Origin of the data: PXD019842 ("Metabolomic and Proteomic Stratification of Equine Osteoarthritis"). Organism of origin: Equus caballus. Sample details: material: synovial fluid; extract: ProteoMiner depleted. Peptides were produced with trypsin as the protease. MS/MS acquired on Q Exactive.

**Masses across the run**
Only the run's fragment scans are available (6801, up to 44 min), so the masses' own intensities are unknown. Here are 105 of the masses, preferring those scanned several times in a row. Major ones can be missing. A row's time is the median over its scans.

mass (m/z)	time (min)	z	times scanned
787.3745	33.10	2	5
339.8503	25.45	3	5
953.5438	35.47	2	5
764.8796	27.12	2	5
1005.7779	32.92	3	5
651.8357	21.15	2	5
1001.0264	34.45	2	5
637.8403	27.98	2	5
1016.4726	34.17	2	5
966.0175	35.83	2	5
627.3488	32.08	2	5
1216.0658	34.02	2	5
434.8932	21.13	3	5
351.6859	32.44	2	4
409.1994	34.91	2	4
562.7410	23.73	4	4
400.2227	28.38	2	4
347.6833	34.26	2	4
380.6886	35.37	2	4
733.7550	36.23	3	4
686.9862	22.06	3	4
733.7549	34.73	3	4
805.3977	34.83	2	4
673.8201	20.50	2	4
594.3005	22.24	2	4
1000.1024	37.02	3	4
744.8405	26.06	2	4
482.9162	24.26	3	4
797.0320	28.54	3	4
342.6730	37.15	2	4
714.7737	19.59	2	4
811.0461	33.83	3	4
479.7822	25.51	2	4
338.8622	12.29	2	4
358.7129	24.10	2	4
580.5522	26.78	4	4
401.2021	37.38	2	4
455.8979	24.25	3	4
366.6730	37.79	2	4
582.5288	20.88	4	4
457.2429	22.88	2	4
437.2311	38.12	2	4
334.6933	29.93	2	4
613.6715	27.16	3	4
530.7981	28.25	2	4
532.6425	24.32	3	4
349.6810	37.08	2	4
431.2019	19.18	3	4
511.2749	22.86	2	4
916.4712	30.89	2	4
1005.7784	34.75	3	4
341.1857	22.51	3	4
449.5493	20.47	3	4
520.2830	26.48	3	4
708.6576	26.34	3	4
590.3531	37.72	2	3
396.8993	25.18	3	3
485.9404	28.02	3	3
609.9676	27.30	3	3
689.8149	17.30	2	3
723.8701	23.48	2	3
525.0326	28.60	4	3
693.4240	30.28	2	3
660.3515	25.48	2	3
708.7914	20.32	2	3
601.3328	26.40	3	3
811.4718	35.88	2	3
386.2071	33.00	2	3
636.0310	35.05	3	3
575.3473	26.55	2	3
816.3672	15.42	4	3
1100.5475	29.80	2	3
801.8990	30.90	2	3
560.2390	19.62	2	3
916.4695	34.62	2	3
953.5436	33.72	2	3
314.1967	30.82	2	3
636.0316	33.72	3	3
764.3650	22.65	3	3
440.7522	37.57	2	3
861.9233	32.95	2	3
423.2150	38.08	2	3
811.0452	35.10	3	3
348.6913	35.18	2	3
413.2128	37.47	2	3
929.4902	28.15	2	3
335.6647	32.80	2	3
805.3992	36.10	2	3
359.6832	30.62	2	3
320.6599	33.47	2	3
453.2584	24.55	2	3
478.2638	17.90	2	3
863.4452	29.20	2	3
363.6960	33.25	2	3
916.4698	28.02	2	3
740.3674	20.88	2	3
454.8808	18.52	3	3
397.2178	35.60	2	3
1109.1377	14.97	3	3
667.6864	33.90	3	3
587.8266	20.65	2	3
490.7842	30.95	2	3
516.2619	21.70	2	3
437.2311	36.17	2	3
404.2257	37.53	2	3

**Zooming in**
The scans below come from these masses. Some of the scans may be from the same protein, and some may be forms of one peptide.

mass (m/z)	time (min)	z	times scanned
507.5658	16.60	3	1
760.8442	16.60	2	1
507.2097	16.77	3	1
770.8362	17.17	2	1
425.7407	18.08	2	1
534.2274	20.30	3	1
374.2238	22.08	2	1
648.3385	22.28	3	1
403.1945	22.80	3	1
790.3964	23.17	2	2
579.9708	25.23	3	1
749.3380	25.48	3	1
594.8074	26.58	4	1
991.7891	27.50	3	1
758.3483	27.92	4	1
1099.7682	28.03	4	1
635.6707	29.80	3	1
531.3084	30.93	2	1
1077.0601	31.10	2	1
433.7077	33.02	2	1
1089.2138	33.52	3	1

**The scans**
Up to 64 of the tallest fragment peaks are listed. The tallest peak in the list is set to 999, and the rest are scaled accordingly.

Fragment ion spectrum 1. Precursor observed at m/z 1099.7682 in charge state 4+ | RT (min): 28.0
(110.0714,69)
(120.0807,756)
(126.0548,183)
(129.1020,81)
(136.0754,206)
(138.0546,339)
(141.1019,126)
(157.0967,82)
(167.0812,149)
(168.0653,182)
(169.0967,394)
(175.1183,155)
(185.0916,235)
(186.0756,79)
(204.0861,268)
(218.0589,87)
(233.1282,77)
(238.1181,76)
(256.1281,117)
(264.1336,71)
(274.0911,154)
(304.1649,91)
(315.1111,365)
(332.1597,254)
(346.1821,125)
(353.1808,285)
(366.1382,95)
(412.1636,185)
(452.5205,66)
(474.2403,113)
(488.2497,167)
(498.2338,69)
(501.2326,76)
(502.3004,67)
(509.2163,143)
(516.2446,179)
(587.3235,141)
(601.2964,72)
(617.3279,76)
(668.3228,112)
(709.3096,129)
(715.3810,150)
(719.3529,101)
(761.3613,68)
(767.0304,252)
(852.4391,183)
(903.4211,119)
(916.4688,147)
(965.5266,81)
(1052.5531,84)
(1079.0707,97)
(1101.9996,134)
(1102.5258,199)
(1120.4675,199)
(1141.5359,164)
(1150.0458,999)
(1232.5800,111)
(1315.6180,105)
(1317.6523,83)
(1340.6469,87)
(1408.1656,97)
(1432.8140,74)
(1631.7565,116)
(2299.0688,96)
Fragment matches: 110.0714 immonium H, 120.0807 immonium F, 136.0754 immonium Y, 141.1019 int PA-CO, 157.0967 int PS-CO, 167.0812 int PS-H2O, 169.0967 int PA, 175.1183 y1, 185.0916 int PS, 218.0589 b2, 238.1181 int SPA-H2O, 256.1281 int SPA, 315.1111 b3, 332.1597 int FPS, 346.1821 y3, 353.1808 int PSPA, 412.1636 b4, 474.2403 y4, 502.3004 int PPPPI, 509.2163 b5, 516.2446 int PSPAY, 587.3235 y5, 617.3279 int PPPPID, 715.3810 y6, 719.3529 b7, 767.0304 y20^3, 852.4391 y7, 965.5266 y8, 1052.5531 y9, 1120.4675 b11, 1141.5359 y20-NH3^2, 1150.0458 y20^2, 1315.6180 y23^2, 1340.6469 y11, 1631.7565 y13, 2299.0688 y20
Suggested sequence: C[Carbamidomethyl]GPPPPIDNGDITTFPSPAYPPGSTVEYQC[Carbamidomethyl]QSLHQLQGNR
Probability correct: 90%
Other candidates: none close
Source protein: a variant or close relative of Complement factor H (CFH, F7E3H8)

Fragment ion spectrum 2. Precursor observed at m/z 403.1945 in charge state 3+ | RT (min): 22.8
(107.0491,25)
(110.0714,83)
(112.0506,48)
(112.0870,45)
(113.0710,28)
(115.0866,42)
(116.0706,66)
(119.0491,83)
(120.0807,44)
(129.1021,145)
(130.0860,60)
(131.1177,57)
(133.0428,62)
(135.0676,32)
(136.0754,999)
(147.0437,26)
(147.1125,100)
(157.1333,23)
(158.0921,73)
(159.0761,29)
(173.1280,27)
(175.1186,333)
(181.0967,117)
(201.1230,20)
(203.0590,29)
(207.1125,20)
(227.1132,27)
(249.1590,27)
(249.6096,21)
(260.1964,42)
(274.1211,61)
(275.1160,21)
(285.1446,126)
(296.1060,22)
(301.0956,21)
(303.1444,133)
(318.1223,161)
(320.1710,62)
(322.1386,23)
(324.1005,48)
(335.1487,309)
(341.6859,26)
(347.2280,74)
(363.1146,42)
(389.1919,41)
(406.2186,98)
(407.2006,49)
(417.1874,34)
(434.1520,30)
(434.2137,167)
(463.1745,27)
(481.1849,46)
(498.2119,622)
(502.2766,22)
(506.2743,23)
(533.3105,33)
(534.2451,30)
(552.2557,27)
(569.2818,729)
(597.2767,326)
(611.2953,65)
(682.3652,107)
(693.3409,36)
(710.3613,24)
Fragment matches: 112.0870 immonium R-NH3, 133.0428 immonium C(cam), 136.0754 immonium Y, 158.0921 y1-NH3, 175.1186 y1, 249.6096 y3^2, 296.1060 int YC[Carbamidomethyl]-CO, 303.1444 b2-NH3, 318.1223 y2-NH3, 320.1710 b2, 324.1005 int YC[Carbamidomethyl], 335.1487 y2, 406.2186 a4, 417.1874 b4-NH3, 434.2137 b4, 481.1849 y3-NH3, 498.2119 y3, 569.2818 a5, 597.2767 b5, 611.2953 y4, 682.3652 a6, 693.3409 b6-NH3, 710.3613 b6
Suggested sequence: YRGGYIYC[Carbamidomethyl]R
Probability correct: 99%
Other candidates: none close
Source protein: Complement factor H (CFH, F7E3H8)

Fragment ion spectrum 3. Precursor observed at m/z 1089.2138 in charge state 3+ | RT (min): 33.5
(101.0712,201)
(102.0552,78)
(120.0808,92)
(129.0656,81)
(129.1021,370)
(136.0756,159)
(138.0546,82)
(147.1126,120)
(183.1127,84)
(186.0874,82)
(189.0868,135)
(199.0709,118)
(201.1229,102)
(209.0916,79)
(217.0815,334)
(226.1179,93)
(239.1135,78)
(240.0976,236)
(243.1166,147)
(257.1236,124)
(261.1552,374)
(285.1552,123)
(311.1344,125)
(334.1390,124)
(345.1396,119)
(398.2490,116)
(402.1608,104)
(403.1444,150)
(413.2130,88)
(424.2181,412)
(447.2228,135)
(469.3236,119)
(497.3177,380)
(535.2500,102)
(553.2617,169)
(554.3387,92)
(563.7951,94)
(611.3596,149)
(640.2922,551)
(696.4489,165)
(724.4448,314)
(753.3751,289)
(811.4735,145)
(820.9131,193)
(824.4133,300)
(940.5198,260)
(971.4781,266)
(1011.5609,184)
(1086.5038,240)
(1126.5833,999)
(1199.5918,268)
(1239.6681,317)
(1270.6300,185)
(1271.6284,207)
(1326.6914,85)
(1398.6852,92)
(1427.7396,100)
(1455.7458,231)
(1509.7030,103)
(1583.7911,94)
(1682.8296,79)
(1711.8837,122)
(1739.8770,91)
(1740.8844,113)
Fragment matches: 101.0712 immonium Q, 102.0552 immonium E, 120.0808 immonium F, 129.1021 y1-H2O, 136.0756 immonium Y, 147.1126 y1, 183.1127 int IS-H2O, 186.0874 int QG, 189.0868 int SE-CO, 199.0709 int SE-H2O, 201.1229 int IS, 217.0815 int SE, 257.1236 int QQ, 261.1552 y2, 285.1552 int QGV, 334.1390 int DFA, 345.1396 int SEQ, 398.2490 b3, 402.1608 int SEQG, 403.1444 int SEAD, 413.2130 int QGVQ, 424.2181 y3, 447.2228 int ALDF, 469.3236 a4, 497.3177 b4, 535.2500 y4-H2O, 553.2617 y4, 554.3387 b5, 563.7951 b11^2, 611.3596 b6, 640.2922 y5, 696.4489 a7, 724.4448 b7, 753.3751 y6, 811.4735 b8, 820.9131 b16^2, 824.4133 y7, 940.5198 b9, 971.4781 y8, 1011.5609 b10, 1086.5038 y9, 1126.5833 b11, 1199.5918 y10, 1239.6681 b12, 1270.6300 y11, 1271.6284 y11 isotope, 1326.6914 b13, 1398.6852 y12, 1427.7396 a14, 1455.7458 b14, 1583.7911 b15, 1682.8296 y15, 1711.8837 a17, 1739.8770 b17, 1740.8844 b17 isotope
Suggested sequence: RQLVGGISEADISEQGVQQALDFALSEYNK
Probability correct: 99%
Other candidates: none close
Source protein: Cystatin C (CST3, A0A3Q2I5T2)

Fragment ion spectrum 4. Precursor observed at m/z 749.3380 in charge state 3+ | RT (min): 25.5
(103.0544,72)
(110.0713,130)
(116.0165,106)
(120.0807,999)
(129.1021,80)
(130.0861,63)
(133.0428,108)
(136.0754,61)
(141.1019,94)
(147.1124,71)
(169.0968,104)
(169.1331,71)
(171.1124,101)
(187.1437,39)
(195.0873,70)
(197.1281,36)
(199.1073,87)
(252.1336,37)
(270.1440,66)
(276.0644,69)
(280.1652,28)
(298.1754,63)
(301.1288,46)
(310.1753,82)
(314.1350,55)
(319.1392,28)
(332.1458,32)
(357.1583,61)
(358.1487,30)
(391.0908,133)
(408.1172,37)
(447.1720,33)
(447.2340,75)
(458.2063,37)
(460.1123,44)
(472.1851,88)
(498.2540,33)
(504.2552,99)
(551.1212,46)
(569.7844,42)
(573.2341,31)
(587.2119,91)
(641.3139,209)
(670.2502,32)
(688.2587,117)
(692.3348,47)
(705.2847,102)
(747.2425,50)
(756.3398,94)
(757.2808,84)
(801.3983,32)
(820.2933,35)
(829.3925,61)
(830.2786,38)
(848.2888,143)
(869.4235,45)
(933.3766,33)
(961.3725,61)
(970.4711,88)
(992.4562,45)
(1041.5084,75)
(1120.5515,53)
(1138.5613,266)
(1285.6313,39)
Fragment matches: 110.0713 immonium H, 120.0807 immonium F, 129.1021 y1-H2O, 130.0861 y1-NH3, 133.0428 immonium C(cam), 136.0754 immonium Y, 141.1019 int PA-CO, 147.1124 y1, 169.0968 int PA, 169.1331 int PV-CO, 171.1124 a2, 195.0873 int HG, 197.1281 int PV, 199.1073 b2, 252.1336 int PAT-H2O, 270.1440 int PAT, 276.0644 int C[Carbamidomethyl]D, 280.1652 b3-H2O, 298.1754 b3, 301.1288 int HY, 310.1753 y2, 332.1458 int HGH, 357.1583 int PVC[Carbamidomethyl], 358.1487 int GHY, 391.0908 int C[Carbamidomethyl]DD, 447.1720 int DHGH, 447.2340 y3, 458.2063 b4, 472.1851 int PVC[Carbamidomethyl]D, 498.2540 int PATID, 504.2552 y4, 551.1212 int C[Carbamidomethyl]DDC[Carbamidomethyl], 569.7844 y10^2, 573.2341 b5, 587.2119 int PVC[Carbamidomethyl]DD, 641.3139 y5, 670.2502 b6-H2O, 688.2587 b6, 747.2425 int PVC[Carbamidomethyl]DDC[Carbamidomethyl], 756.3398 y6, 820.2933 a7, 830.2786 b7-H2O, 848.2888 b7, 869.4235 y7, 933.3766 a8, 961.3725 b8, 970.4711 y8, 1041.5084 y9, 1120.5515 y10-H2O, 1138.5613 y10, 1285.6313 y11
Suggested sequence: TPVC[Carbamidomethyl]DDC[Carbamidomethyl]IFPATIDHGHYK
Probability correct: 99%
Other candidates: none close
Source protein: Complement component 4 binding protein alpha (C4BPA, A0A3Q2HVB6)

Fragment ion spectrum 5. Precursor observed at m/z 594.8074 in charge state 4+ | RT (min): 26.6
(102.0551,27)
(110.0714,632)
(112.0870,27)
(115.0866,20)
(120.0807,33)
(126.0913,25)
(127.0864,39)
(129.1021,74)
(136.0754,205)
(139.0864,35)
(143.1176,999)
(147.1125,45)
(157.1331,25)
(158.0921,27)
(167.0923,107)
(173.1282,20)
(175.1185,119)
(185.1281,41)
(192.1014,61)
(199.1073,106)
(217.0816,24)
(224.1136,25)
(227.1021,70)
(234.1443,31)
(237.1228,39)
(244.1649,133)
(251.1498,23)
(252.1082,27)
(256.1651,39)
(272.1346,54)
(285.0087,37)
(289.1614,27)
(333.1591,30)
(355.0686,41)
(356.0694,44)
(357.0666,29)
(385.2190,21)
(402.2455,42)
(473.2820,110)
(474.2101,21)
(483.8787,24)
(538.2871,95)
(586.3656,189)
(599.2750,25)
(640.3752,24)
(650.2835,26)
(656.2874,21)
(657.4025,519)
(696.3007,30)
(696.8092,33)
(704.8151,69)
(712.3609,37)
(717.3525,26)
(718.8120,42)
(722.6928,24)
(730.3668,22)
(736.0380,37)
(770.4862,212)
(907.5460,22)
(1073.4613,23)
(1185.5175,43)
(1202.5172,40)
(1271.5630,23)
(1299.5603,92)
Fragment matches: 102.0551 immonium E, 110.0714 immonium H, 112.0870 immonium R-NH3, 143.1176 a1, 157.1331 int LA-CO, 158.0921 y1-NH3, 175.1185 y1, 185.1281 int LA, 199.1073 int PE-CO, 217.0816 int ES, 224.1136 int NH-CO, 227.1021 int PE, 251.1498 int HL, 252.1082 int NH, 256.1651 int ALA, 272.1346 y2-NH3, 289.1614 y2, 385.2190 y3-NH3, 402.2455 y3, 473.2820 y4, 586.3656 y5, 599.2750 int PESER, 640.3752 y6-NH3, 657.4025 y6, 712.3609 int PESERL, 736.0380 y19^3, 770.4862 y7, 907.5460 y8
Suggested sequence: [Carbamidomethyl]-LPESERLPC[Carbamidomethyl]SENHLALALNR
Probability correct: 30%
Other candidates: LPESERLPC[Carbamidomethyl]SE[Carbamidomethyl]NHLALALNR (prob. 5%)
The site of the modification is ambiguous.
Source protein: Albumin (ALB, P35747), if the peptide is right

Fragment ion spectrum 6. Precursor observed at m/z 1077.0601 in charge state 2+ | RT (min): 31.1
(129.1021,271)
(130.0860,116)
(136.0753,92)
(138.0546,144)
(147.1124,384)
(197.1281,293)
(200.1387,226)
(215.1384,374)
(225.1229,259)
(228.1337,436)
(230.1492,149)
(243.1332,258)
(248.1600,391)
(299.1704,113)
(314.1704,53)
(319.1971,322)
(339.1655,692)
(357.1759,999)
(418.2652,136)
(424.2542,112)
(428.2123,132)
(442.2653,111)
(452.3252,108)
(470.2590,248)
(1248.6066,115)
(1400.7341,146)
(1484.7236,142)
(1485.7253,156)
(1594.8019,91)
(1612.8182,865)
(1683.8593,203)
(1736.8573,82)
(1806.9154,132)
Fragment matches: 129.1021 y1-H2O, 130.0860 y1-NH3, 147.1124 y1, 200.1387 int IN-CO, 215.1384 a2, 225.1229 b2-H2O, 228.1337 int IN, 230.1492 y2-H2O, 243.1332 b2, 248.1600 y2, 299.1704 int NLA, 319.1971 y3, 339.1655 b3-H2O, 357.1759 b3, 418.2652 y4, 442.2653 a4, 470.2590 b4, 1248.6066 b12, 1594.8019 y16-H2O, 1612.8182 y16, 1683.8593 y17
Suggested sequence: EINLAPDSTSVVVSGLMVATK plus a sodium ion in place of a proton (+21.982 Da), site not determined
Probability correct: 40%
Other candidates: none close
Source protein: Fibronectin (FN1, Q28377), if the peptide is right

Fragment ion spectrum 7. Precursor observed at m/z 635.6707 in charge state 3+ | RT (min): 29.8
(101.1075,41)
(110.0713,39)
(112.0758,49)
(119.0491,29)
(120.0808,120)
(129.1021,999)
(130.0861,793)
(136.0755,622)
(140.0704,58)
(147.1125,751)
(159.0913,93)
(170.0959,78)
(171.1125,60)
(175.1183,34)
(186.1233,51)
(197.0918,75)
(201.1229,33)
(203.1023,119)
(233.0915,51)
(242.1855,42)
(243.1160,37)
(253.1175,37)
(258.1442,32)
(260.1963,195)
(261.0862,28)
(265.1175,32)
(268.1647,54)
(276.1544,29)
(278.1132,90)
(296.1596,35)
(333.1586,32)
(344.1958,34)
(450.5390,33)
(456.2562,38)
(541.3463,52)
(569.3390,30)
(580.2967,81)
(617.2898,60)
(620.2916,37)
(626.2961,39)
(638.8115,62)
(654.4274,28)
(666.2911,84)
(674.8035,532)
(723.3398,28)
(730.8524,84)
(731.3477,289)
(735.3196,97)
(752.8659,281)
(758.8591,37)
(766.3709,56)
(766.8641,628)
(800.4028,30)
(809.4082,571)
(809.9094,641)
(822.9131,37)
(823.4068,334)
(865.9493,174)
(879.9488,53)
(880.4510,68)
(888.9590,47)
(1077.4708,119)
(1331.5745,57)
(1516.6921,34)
Fragment matches: 101.1075 immonium K, 129.1021 y1-H2O, 130.0861 y1-NH3, 136.0755 immonium Y, 147.1125 y1, 159.0913 immonium W, 242.1855 y2-H2O, 260.1963 y2, 261.0862 b2-NH3, 278.1132 b2, 456.2562 int RDIA, 617.2898 b9^2, 620.2916 b4, 666.2911 b10-NH3^2, 674.8035 b10^2, 731.3477 b11^2, 735.3196 b5, 766.8641 b12^2, 823.4068 b13^2, 879.9488 b14^2, 880.4510 b14^2 isotope, 1077.4708 b8, 1331.5745 b10-NH3
Suggested sequence: YNWRDNLDRDIALLK
Probability correct: 99%
Other candidates: none close
Source protein: Prothrombin (F2, F7BFJ1)

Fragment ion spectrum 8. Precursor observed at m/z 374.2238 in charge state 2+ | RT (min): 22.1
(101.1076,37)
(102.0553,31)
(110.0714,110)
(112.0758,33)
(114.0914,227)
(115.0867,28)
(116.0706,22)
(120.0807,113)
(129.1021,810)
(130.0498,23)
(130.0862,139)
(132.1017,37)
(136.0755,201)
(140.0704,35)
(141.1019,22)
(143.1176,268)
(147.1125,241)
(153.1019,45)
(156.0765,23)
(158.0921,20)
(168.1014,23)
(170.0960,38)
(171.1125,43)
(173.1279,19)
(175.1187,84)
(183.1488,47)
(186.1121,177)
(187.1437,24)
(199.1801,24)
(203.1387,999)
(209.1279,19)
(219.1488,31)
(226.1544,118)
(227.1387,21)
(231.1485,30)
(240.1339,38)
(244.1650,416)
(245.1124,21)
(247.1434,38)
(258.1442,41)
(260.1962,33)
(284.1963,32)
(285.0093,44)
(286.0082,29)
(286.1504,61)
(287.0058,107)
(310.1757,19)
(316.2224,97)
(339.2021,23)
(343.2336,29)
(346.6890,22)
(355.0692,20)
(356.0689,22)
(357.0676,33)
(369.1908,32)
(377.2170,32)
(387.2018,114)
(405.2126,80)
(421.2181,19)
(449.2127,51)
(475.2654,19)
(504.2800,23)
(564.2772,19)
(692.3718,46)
Fragment matches: 101.1076 immonium K, 120.0807 immonium F, 129.1021 y1-H2O, 130.0862 y1-NH3, 143.1176 a2, 147.1125 y1, 153.1019 b2-H2O, 171.1125 b2, 226.1544 y2-H2O, 227.1387 y2-NH3, 240.1339 b3-H2O, 244.1650 y2, 258.1442 b3, 343.2336 y3, 377.2170 a4, 387.2018 b4-H2O, 405.2126 b4, 504.2800 b5
Suggested sequence: GISFVPK
Probability correct: 95%
Other candidates: none close
Source protein: Filamin A (FLNA, F7BH02)

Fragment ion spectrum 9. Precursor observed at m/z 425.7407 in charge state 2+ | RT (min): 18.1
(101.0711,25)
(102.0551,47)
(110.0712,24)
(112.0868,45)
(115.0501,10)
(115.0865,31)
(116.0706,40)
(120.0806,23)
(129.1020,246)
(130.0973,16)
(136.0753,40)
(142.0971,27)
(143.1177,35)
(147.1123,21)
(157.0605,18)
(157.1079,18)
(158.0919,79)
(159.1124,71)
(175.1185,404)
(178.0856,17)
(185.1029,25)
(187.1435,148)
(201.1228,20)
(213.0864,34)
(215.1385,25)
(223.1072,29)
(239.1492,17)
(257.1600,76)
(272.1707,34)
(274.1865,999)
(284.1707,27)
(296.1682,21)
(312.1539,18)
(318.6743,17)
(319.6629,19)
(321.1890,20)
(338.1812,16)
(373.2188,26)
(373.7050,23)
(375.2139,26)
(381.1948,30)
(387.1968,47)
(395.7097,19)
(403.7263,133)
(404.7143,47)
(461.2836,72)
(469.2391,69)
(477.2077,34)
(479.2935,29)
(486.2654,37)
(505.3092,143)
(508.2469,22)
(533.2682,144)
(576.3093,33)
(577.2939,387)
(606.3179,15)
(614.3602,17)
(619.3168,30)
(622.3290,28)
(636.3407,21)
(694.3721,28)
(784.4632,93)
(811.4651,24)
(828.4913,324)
Fragment matches: 112.0868 immonium R-NH3, 157.1079 y1-H2O, 158.0919 y1-NH3, 175.1185 y1, 187.1435 a2, 215.1385 b2, 257.1600 y2-NH3, 274.1865 y2, 318.6743 y5^2, 375.2139 y6^2, 508.2469 y4, 577.2939 b5, 619.3168 y5-NH3, 636.3407 y5
Suggested sequence: TIKPDVR with a sodium ion in place of a proton (+21.982 Da) (unlocalised)
Probability correct: 90%
Other candidates: none close
Source protein: Fibronectin (FN1, Q28377)

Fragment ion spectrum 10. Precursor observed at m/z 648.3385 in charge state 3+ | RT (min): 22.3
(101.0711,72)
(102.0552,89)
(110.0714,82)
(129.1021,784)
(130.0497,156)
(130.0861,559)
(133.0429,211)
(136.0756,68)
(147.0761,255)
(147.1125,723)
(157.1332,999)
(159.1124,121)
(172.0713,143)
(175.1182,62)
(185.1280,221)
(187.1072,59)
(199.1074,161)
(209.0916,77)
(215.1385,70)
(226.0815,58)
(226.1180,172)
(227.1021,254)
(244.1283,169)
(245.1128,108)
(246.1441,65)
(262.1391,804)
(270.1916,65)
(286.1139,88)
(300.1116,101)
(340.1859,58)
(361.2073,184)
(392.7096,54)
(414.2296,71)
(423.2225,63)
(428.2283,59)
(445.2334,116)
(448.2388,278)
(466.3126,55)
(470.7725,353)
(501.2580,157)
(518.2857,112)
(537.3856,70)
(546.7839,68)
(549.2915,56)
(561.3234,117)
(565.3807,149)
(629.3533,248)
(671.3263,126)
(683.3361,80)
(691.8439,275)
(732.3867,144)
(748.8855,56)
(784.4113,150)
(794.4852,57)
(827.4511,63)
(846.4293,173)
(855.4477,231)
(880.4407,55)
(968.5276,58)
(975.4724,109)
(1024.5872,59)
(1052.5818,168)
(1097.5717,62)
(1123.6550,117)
Fragment matches: 102.0552 immonium E, 129.1021 y1-H2O, 130.0861 y1-NH3, 133.0429 immonium C(cam), 147.1125 y1, 157.1332 a2, 159.1124 int SV-CO, 172.0713 int NG, 185.1280 b2, 187.1072 int SV, 199.1074 int PE-CO, 209.0916 int PE-H2O, 227.1021 int PE, 244.1283 y2-H2O, 245.1128 y2-NH3, 262.1391 y2, 286.1139 int NGN, 340.1859 int PEI, 361.2073 y3, 428.2283 b7^2, 445.2334 int C[Carbamidomethyl]RK, 448.2388 y4, 501.2580 b4, 549.2915 b9^2, 561.3234 y5, 629.3533 b5, 683.3361 b12-NH3^2, 691.8439 b12^2, 732.3867 y7, 827.4511 a7, 846.4293 y8, 855.4477 b7, 968.5276 b8, 975.4724 y9, 1097.5717 b9
Suggested sequence: ALC[Carbamidomethyl]RKPEIENGNLSVDK
Probability correct: 99%
Other candidates: none close
Source protein: Sushi domain-containing protein (LOC106783161, F6YWC0)

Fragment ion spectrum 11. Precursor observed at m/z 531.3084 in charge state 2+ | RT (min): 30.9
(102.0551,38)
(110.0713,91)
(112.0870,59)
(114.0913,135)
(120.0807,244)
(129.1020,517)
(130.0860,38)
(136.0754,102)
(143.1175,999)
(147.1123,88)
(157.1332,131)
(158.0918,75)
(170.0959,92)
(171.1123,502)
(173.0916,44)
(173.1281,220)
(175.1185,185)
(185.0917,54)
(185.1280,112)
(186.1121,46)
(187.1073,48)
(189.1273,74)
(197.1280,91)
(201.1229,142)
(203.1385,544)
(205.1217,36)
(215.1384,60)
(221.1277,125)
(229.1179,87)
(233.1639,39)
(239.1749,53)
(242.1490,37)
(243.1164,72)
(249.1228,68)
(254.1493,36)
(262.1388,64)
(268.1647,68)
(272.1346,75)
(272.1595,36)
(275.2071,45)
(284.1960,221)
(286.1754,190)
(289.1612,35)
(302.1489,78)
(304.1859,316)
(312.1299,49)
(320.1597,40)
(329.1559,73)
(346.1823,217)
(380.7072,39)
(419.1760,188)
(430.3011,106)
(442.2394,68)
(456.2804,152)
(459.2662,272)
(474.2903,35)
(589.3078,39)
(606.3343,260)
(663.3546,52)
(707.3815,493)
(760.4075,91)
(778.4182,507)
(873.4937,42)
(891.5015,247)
Fragment matches: 112.0870 immonium R-NH3, 120.0807 immonium F, 143.1175 a2, 157.1332 int LA-CO, 158.0918 y1-NH3, 171.1123 b2, 173.0916 int AT, 175.1185 y1, 185.1280 int LA, 221.1277 int TF-CO, 249.1228 int TF, 268.1647 int LAT-H2O, 272.1346 y2-NH3, 284.1960 b3, 286.1754 int LAT, 289.1612 y2, 302.1489 int ATF-H2O, 320.1597 int ATF, 329.1559 y3-NH3, 346.1823 y3, 380.7072 y7-H2O^2, 442.2394 y4-NH3, 456.2804 b5, 459.2662 y4, 589.3078 y5-NH3, 606.3343 y5, 707.3815 y6, 760.4075 y7-H2O, 778.4182 y7, 873.4937 y8-H2O, 891.5015 y8
Suggested sequence: GILATFLGNR
Probability correct: 99%
Other candidates: none close
Source protein: a variant or close relative of Serpin family A member 1 (SERPINA1, A0A5F5PRE7)

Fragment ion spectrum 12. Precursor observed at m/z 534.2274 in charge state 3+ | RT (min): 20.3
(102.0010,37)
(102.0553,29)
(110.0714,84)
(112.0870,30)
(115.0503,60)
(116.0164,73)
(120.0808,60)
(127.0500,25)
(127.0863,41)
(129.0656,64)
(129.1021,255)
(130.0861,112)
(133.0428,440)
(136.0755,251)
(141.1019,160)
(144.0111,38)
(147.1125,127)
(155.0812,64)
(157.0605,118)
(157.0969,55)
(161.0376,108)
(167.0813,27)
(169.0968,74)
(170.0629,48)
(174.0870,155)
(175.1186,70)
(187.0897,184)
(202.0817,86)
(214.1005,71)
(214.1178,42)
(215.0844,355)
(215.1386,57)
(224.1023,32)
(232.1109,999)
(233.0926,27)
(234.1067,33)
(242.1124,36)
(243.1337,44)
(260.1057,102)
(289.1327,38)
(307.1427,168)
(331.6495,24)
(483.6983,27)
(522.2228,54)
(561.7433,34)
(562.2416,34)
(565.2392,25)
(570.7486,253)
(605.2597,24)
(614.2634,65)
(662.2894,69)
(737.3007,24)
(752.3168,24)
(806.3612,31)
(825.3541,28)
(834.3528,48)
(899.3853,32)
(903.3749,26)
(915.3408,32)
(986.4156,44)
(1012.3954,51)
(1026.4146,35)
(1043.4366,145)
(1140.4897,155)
Fragment matches: 102.0553 immonium E, 112.0870 immonium R-NH3, 120.0808 immonium F, 127.0863 int PG-CO, 129.1021 y1-H2O, 130.0861 y1-NH3, 133.0428 a1, 147.1125 y1, 155.0812 int PG, 174.0870 int NS-CO, 202.0817 int NS, 214.1178 int VN, 224.1023 int SPG-H2O, 232.1109 a2, 242.1124 int SPG, 260.1057 b2, 289.1327 y2-H2O, 307.1427 y2, 522.2228 y8^2, 561.7433 y9-H2O^2, 562.2416 y9-H2O^2 isotope, 570.7486 y9^2, 605.2597 y10-H2O^2, 614.2634 y10^2, 752.3168 y5, 899.3853 y6, 986.4156 y7, 1026.4146 y8-NH3, 1043.4366 y8, 1140.4897 y9
Suggested sequence: C[Carbamidomethyl]VNSPGSFRC[Carbamidomethyl]EC[Carbamidomethyl]K
Probability correct: 99%
Other candidates: none close
Source protein: Fibulin-1 (FBLN1, A0A3Q2GXX5)

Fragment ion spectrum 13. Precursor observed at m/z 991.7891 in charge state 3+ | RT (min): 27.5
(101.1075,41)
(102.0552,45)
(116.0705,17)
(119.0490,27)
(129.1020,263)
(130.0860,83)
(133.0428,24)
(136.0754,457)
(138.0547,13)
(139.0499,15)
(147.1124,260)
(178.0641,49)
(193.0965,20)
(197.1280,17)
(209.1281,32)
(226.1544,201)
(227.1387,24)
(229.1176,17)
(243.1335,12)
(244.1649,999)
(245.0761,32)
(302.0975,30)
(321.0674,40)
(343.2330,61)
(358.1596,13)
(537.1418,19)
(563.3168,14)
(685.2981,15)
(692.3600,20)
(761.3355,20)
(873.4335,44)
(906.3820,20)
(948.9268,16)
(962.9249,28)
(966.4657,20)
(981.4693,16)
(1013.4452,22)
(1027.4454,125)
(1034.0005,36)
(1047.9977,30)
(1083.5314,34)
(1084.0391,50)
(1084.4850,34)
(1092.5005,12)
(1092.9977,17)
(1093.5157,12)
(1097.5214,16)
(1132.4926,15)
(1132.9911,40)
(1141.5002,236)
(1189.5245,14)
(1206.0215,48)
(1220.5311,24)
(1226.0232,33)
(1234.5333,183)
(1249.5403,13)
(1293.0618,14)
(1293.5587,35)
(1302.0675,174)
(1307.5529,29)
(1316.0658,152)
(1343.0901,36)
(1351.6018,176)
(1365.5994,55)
Fragment matches: 101.1075 immonium K, 102.0552 immonium E, 129.1020 y1-H2O, 130.0860 y1-NH3, 133.0428 a1, 136.0754 immonium Y, 147.1124 y1, 197.1280 int VP, 226.1544 y2-H2O, 227.1387 y2-NH3, 229.1176 int LD, 243.1335 int LE, 244.1649 y2, 245.0761 int DE, 302.0975 int DEG, 321.0674 b2, 343.2330 y3, 358.1596 int ELD, 537.1418 b4, 563.3168 y5, 692.3600 y6, 906.3820 b15^2, 962.9249 b16^2, 1027.4454 b17^2, 1083.5314 y18^2, 1084.0391 y18^2 isotope, 1132.4926 b19-H2O^2, 1132.9911 b19-NH3^2, 1141.5002 b19^2, 1206.0215 b20^2, 1226.0232 b21-NH3^2, 1234.5333 b21^2, 1249.5403 b10, 1307.5529 b22-NH3^2, 1316.0658 b22^2, 1365.5994 b23^2
Suggested sequence: C[Carbamidomethyl]C[Carbamidomethyl]TDSLAERRPC[Carbamidomethyl]FSALELDEGYVPK
Probability correct: 99%
Other candidates: none close
Source protein: Albumin (ALB, P35747)

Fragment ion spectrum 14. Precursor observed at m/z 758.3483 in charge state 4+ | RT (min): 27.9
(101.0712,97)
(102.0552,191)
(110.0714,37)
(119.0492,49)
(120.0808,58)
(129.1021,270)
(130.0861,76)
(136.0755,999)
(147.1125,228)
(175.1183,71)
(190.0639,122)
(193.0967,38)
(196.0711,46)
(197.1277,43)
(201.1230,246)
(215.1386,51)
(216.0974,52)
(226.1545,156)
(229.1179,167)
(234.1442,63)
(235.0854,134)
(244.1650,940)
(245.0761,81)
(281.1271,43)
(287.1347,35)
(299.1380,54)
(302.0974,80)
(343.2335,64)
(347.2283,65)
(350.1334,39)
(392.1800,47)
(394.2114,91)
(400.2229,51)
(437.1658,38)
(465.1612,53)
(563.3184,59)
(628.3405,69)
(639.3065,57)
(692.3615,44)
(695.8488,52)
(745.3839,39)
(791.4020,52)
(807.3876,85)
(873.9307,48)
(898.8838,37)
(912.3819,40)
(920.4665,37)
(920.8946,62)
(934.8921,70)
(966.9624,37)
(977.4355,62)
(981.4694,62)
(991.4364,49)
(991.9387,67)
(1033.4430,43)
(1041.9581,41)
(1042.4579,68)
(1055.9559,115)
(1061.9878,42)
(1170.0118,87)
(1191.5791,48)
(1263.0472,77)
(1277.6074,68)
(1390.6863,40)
Fragment matches: 102.0552 immonium E, 120.0808 immonium F, 129.1021 y1-H2O, 130.0861 y1-NH3, 136.0755 immonium Y, 147.1125 y1, 190.0639 a1, 197.1277 int VP, 201.1230 int SL, 226.1545 y2-H2O, 229.1179 int LD, 244.1650 y2, 245.0761 int DE, 302.0974 int DEG, 343.2335 y3, 350.1334 int EGY, 465.1612 int DEGY, 563.3184 y5, 692.3615 y6, 807.3876 y7, 920.4665 y8, 934.8921 b15^2, 991.4364 b16^2, 991.9387 b16^2 isotope, 1055.9559 b17^2, 1170.0118 b19^2, 1263.0472 b21^2
Suggested sequence: [Carbamidomethyl]-C[Carbamidomethyl]C[Carbamidomethyl]TDSLAERRPC[Carbamidomethyl]FSALELDEGYVPK
Probability correct: 25%
Other candidates: C[Carbamidomethyl]C[Carbamidomethyl]TDSLAE[Carbamidomethyl]RRPC[Carbamidomethyl]FSALELDEGYVPK (prob. 10%); C[Carbamidomethyl]C[Carbamidomethyl]TD[Carbamidomethyl]SLAERRPC[Carbamidomethyl]FSALELDEGYVPK (prob. 5%)
The site of the modification is ambiguous.
Source protein: Albumin (ALB, P35747), if the peptide is right

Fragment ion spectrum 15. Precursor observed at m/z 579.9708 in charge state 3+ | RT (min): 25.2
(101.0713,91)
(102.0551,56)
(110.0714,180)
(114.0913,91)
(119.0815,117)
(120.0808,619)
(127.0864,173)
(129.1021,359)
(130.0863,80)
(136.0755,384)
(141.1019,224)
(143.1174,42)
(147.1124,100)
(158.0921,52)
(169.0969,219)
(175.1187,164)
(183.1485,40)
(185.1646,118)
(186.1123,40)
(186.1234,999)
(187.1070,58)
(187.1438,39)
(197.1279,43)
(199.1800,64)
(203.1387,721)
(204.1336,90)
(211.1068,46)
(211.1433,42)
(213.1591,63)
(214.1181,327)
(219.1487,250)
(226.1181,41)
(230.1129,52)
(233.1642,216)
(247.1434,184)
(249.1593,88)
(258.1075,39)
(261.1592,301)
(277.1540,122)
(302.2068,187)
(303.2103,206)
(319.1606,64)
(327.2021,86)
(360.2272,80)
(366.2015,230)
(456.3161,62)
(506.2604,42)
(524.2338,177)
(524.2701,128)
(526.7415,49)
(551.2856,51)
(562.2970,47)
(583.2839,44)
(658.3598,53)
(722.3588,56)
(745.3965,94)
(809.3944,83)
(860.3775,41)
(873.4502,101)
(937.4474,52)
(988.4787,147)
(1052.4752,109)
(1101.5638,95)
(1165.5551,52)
Fragment matches: 101.0713 immonium Q, 120.0808 immonium F, 129.1021 y1-H2O, 130.0863 y1-NH3, 147.1124 y1, 186.1234 a2, 214.1181 b2, 303.2103 y2, 327.2021 b3, 360.2272 int VIF, 526.7415 y10^2, 551.2856 y11-CH4SO^2, 583.2839 y11^2, 658.3598 y7-CH4SO, 722.3588 y7, 745.3965 y8-CH4SO, 809.3944 y8, 873.4502 y9-CH4SO, 937.4474 y9, 988.4787 y10-CH4SO, 1052.4752 y10, 1101.5638 y11-CH4SO, 1165.5551 y11
Suggested sequence: NVIFVIDQSGSM[Oxidation]AGRK
Probability correct: 99%
Other candidates: none close
Source protein: Inter-alpha-trypsin inhibitor heavy chain 4 (ITIH4, A0A3Q2H3F6)

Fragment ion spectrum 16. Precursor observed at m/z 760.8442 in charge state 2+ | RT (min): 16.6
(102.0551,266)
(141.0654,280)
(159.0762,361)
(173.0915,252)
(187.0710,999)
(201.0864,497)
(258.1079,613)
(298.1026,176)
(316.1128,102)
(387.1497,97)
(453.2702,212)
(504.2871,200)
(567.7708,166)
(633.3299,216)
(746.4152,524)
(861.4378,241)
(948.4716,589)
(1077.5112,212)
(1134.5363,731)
Fragment matches: 102.0551 immonium E, 159.0762 a2, 173.0915 int AE-CO, 187.0710 b2, 201.0864 int AE, 258.1079 b3, 298.1026 int DAE-H2O, 316.1128 int DAE, 387.1497 b4, 504.2871 y4, 567.7708 y10^2, 633.3299 y5, 746.4152 y6, 861.4378 y7, 948.4716 y8, 1077.5112 y9, 1134.5363 y10
Suggested sequence: ADAEGESDLENSRK
Probability correct: 99%
Other candidates: none close
Source protein: Talin 1 (TLN1, A0A9L0T6A2)

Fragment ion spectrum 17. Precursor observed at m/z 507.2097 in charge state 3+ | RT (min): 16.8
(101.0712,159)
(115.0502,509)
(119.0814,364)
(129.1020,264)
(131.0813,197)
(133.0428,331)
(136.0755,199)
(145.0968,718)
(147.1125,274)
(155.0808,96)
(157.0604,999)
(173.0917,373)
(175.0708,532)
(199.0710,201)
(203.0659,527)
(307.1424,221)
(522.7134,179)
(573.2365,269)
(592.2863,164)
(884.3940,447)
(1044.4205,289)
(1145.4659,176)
Fragment matches: 129.1020 y1-H2O, 133.0428 immonium C(cam), 136.0755 immonium Y, 145.0968 int TA-CO, 147.1125 y1, 155.0808 int TA-H2O, 173.0917 int TA, 175.0708 a2, 203.0659 b2, 307.1424 y2, 522.7134 y7^2, 573.2365 y8^2, 592.2863 y4, 884.3940 y6, 1044.4205 y7, 1145.4659 y8
Suggested sequence: SDTATC[Carbamidomethyl]YEREC[Carbamidomethyl]K
Probability correct: 99%
Other candidates: none close
Source protein: Complement factor H (CFH, F7E3H8)

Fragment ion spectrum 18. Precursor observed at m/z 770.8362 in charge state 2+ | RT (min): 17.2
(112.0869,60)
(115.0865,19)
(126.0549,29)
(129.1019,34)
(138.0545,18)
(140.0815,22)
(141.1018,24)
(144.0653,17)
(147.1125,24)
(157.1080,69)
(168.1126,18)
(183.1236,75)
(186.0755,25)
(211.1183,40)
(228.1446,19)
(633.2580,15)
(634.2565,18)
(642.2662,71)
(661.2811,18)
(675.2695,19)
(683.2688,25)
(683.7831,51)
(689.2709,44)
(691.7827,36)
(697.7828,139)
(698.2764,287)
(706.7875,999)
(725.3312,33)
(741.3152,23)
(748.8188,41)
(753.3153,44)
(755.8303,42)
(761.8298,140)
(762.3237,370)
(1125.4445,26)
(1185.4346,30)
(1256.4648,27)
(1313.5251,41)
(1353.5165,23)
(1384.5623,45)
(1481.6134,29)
Fragment matches: 112.0869 immonium R-NH3, 129.1019 y1-H2O, 147.1125 y1, 211.1183 b2-NH3, 228.1446 b2, 683.7831 y13-H2O^2, 689.2709 b13-NH3^2, 697.7828 b13^2, 761.8298 p-H2O^2, 762.3237 p-NH3^2, 1125.4445 y10, 1313.5251 y12, 1384.5623 y13
Suggested sequence: RASTSSC[Carbamidomethyl]VYSSGEK with a sodium ion in place of a proton (+21.982 Da); the site is not settled
Probability correct: 40%
Other candidates: none close
Source protein: Complement component 4 binding protein alpha (C4BPA, A0A3Q2HVB6), if the peptide is right

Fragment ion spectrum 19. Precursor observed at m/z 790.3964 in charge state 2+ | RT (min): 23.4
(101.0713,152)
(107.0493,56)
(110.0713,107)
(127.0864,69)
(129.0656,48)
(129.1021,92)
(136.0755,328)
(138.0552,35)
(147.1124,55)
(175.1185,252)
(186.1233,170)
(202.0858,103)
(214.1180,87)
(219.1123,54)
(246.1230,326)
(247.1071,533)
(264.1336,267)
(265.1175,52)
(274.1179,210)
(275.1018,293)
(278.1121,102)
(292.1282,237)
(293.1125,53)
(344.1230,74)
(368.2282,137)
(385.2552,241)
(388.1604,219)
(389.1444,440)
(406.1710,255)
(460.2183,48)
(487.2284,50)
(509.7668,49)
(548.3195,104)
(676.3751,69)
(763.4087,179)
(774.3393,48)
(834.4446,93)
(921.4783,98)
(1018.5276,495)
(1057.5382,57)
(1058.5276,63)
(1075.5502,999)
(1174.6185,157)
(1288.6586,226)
Fragment matches: 101.0713 a1, 136.0755 immonium Y, 175.1185 y1, 186.1233 int NV-CO, 214.1180 int NV, 264.1336 a2, 274.1179 b2-H2O, 275.1018 b2-NH3, 278.1121 int YN, 292.1282 b2, 368.2282 y3-NH3, 385.2552 y3, 388.1604 b3-H2O, 389.1444 b3-NH3, 406.1710 b3, 487.2284 b4-H2O, 509.7668 y9^2, 548.3195 y4, 676.3751 y5, 763.4087 y6, 834.4446 y7, 921.4783 y8, 1018.5276 y9, 1057.5382 y10-H2O, 1058.5276 y10-NH3, 1075.5502 y10, 1174.6185 y11, 1288.6586 y12
Suggested sequence: QYNVGPSASQYPLR
Probability correct: 99%
Other candidates: none close
Source protein: Fibronectin (FN1, Q28377)

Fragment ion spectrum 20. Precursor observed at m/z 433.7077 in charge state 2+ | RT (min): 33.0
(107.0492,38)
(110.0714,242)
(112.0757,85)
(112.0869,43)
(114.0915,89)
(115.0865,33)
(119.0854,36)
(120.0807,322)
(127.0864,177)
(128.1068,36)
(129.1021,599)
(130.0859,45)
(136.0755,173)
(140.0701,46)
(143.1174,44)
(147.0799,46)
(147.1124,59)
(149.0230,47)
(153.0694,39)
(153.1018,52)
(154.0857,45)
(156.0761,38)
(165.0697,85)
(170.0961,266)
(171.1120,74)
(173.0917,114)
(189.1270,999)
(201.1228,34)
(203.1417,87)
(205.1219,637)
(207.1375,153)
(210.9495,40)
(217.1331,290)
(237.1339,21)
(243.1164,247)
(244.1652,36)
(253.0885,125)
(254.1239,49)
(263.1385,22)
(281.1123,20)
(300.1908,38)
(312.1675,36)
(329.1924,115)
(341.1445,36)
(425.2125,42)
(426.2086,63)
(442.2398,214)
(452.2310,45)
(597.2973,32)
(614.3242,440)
Fragment matches: none made
Suggested sequence: no confident match

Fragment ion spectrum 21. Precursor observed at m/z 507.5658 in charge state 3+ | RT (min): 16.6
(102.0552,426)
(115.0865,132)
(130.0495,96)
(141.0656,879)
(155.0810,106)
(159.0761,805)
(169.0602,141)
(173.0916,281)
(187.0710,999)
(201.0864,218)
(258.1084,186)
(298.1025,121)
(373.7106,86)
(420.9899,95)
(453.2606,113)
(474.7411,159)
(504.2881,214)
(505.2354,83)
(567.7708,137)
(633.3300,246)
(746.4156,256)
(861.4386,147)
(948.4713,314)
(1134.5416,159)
The same neutral mass as scan 16, at another charge and at about the same time. The peaks in common include scan 16's b3, y4, y5, y6, y7, y8, y10 and y10^2.
Fragment matches: 102.0552 immonium E, 159.0761 a2, 169.0602 b2-H2O, 173.0916 int AE-CO, 187.0710 b2, 201.0864 int AE, 258.1084 b3, 373.7106 y6^2, 474.7411 y8^2, 504.2881 y4, 567.7708 y10^2, 633.3300 y5, 746.4156 y6, 861.4386 y7, 948.4713 y8, 1134.5416 y10
Suggested sequence: ADAEGESDLENSRK
Probability correct: 99%
Other candidates: none close
Source protein: Talin 1 (TLN1, A0A9L0T6A2)

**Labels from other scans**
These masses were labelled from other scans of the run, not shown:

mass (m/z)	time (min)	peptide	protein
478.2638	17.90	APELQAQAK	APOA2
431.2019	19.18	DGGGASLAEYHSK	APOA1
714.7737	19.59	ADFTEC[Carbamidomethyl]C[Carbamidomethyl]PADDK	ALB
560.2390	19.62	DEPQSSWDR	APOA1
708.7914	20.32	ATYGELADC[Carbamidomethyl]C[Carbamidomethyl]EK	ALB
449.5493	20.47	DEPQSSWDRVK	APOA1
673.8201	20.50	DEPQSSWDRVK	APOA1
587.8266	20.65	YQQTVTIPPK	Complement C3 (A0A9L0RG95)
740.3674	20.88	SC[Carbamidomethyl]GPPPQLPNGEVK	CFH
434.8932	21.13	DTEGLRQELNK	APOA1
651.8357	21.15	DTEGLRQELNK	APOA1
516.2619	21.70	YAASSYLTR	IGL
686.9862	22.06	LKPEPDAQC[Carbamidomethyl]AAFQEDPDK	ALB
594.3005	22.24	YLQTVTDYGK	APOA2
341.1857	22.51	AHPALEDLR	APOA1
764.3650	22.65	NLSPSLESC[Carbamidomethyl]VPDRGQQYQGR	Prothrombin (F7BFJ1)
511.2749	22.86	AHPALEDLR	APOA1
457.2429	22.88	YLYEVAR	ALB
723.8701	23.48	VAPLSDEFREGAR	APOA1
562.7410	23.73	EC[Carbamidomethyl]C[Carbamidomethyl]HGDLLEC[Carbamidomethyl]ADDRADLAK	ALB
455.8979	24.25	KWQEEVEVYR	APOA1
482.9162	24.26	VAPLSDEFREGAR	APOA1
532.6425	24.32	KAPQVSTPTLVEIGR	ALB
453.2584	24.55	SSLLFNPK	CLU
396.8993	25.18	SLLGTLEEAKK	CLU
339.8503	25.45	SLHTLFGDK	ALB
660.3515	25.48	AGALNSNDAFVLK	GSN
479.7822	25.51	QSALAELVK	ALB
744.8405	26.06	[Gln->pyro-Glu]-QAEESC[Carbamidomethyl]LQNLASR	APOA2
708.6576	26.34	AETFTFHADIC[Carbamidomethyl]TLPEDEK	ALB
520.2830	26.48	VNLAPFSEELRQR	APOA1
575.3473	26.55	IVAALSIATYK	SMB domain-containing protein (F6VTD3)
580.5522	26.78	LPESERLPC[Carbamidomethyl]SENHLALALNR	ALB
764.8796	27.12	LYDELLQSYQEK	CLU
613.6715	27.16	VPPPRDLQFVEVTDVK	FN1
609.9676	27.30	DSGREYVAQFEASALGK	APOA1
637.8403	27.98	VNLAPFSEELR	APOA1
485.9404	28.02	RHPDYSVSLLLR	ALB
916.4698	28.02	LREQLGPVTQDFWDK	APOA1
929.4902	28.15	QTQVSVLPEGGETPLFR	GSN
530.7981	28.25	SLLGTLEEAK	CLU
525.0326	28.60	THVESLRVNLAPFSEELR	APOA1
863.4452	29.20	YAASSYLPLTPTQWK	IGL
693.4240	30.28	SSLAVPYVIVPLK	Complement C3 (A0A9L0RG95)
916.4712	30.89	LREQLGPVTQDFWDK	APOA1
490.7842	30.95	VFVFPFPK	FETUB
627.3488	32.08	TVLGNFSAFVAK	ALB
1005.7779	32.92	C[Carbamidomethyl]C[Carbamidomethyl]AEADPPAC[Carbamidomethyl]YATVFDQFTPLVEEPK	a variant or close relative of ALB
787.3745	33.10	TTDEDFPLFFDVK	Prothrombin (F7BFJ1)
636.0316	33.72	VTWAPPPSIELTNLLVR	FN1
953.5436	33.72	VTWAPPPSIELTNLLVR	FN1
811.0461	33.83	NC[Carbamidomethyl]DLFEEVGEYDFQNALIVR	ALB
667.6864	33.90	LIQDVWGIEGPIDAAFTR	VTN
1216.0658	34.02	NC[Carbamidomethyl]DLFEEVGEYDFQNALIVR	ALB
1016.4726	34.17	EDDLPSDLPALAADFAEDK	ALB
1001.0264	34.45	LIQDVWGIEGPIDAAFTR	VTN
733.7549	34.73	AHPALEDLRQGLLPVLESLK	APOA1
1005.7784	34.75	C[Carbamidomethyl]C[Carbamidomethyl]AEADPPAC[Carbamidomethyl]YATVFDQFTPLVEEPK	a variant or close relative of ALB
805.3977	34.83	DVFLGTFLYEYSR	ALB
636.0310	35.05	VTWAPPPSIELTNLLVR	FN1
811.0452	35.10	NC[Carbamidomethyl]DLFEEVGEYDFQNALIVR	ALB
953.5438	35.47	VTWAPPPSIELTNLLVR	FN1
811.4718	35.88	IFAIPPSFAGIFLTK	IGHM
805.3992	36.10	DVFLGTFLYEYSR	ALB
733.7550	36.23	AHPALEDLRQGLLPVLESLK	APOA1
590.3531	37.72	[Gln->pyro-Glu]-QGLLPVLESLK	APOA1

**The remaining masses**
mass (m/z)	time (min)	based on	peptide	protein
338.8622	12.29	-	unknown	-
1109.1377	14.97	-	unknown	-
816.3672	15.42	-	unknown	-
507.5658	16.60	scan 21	ADAEGESDLENSRK	TLN1
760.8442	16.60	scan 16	ADAEGESDLENSRK	TLN1
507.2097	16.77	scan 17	SDTATC[Carbamidomethyl]YEREC[Carbamidomethyl]K	CFH
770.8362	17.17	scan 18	RASTSSC[Carbamidomethyl]VYSSGEK and a sodium ion in place of a proton (+21.982 Da), position not fixed by the fragments (only a guess)	C4BPA, if the peptide is right
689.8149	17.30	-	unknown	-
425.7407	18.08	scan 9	TIKPDVR, carrying a sodium ion in place of a proton (+21.982 Da) at an undetermined site	FN1
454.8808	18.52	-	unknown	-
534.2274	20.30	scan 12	C[Carbamidomethyl]VNSPGSFRC[Carbamidomethyl]EC[Carbamidomethyl]K	FBLN1
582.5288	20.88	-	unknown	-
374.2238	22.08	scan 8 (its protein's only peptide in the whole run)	GISFVPK	FLNA (rests on one peptide)
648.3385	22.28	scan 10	ALC[Carbamidomethyl]RKPEIENGNLSVDK	Sushi domain-containing protein (F6YWC0)
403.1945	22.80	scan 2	YRGGYIYC[Carbamidomethyl]R	CFH
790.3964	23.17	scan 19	QYNVGPSASQYPLR	FN1
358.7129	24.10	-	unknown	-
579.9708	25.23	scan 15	NVIFVIDQSGSM[Oxidation]AGRK	ITIH4
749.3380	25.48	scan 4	TPVC[Carbamidomethyl]DDC[Carbamidomethyl]IFPATIDHGHYK	C4BPA
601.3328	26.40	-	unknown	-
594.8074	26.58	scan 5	[Carbamidomethyl]-LPESERLPC[Carbamidomethyl]SENHLALALNR (only a guess)	ALB, if the peptide is right
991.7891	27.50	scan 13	C[Carbamidomethyl]C[Carbamidomethyl]TDSLAERRPC[Carbamidomethyl]FSALELDEGYVPK	ALB
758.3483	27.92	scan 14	[Carbamidomethyl]-C[Carbamidomethyl]C[Carbamidomethyl]TDSLAERRPC[Carbamidomethyl]FSALELDEGYVPK (only a guess)	ALB, if the peptide is right
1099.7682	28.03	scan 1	C[Carbamidomethyl]GPPPPIDNGDITTFPSPAYPPGSTVEYQC[Carbamidomethyl]QSLHQLQGNR	a variant or close relative of CFH
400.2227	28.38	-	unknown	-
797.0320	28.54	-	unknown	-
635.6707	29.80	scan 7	YNWRDNLDRDIALLK	Prothrombin (F7BFJ1)
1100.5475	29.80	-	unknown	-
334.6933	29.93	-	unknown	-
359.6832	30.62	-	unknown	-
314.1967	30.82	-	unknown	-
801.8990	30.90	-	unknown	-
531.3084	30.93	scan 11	GILATFLGNR	a variant or close relative of SERPINA1
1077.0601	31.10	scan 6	EINLAPDSTSVVVSGLMVATK with a sodium ion in place of a proton (+21.982 Da); the site is not settled (only a guess)	FN1, if the peptide is right
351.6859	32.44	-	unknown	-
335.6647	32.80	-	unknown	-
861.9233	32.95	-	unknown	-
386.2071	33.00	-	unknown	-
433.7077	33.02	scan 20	unknown	-
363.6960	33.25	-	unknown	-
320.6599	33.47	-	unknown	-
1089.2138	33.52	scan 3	RQLVGGISEADISEQGVQQALDFALSEYNK	CST3
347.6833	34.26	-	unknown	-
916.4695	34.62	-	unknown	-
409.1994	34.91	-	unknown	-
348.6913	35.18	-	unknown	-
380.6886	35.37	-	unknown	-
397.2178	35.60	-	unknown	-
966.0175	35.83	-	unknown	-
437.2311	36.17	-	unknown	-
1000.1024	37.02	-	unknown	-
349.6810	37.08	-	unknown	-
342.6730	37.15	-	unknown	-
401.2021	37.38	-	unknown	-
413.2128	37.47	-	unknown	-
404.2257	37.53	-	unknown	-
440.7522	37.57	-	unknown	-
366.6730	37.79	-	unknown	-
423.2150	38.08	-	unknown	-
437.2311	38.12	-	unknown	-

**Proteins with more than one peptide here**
- Scans 1, 2 and 17: 3 peptides of Complement factor H (CFH, F7E3H8) or of its close relatives.
- Scans 9 and 19: 2 peptides of Fibronectin (FN1, Q28377). These scans cover residues 1041-1054 and 1951-1957 of its 2477 residues. Scan 6 may belong here too.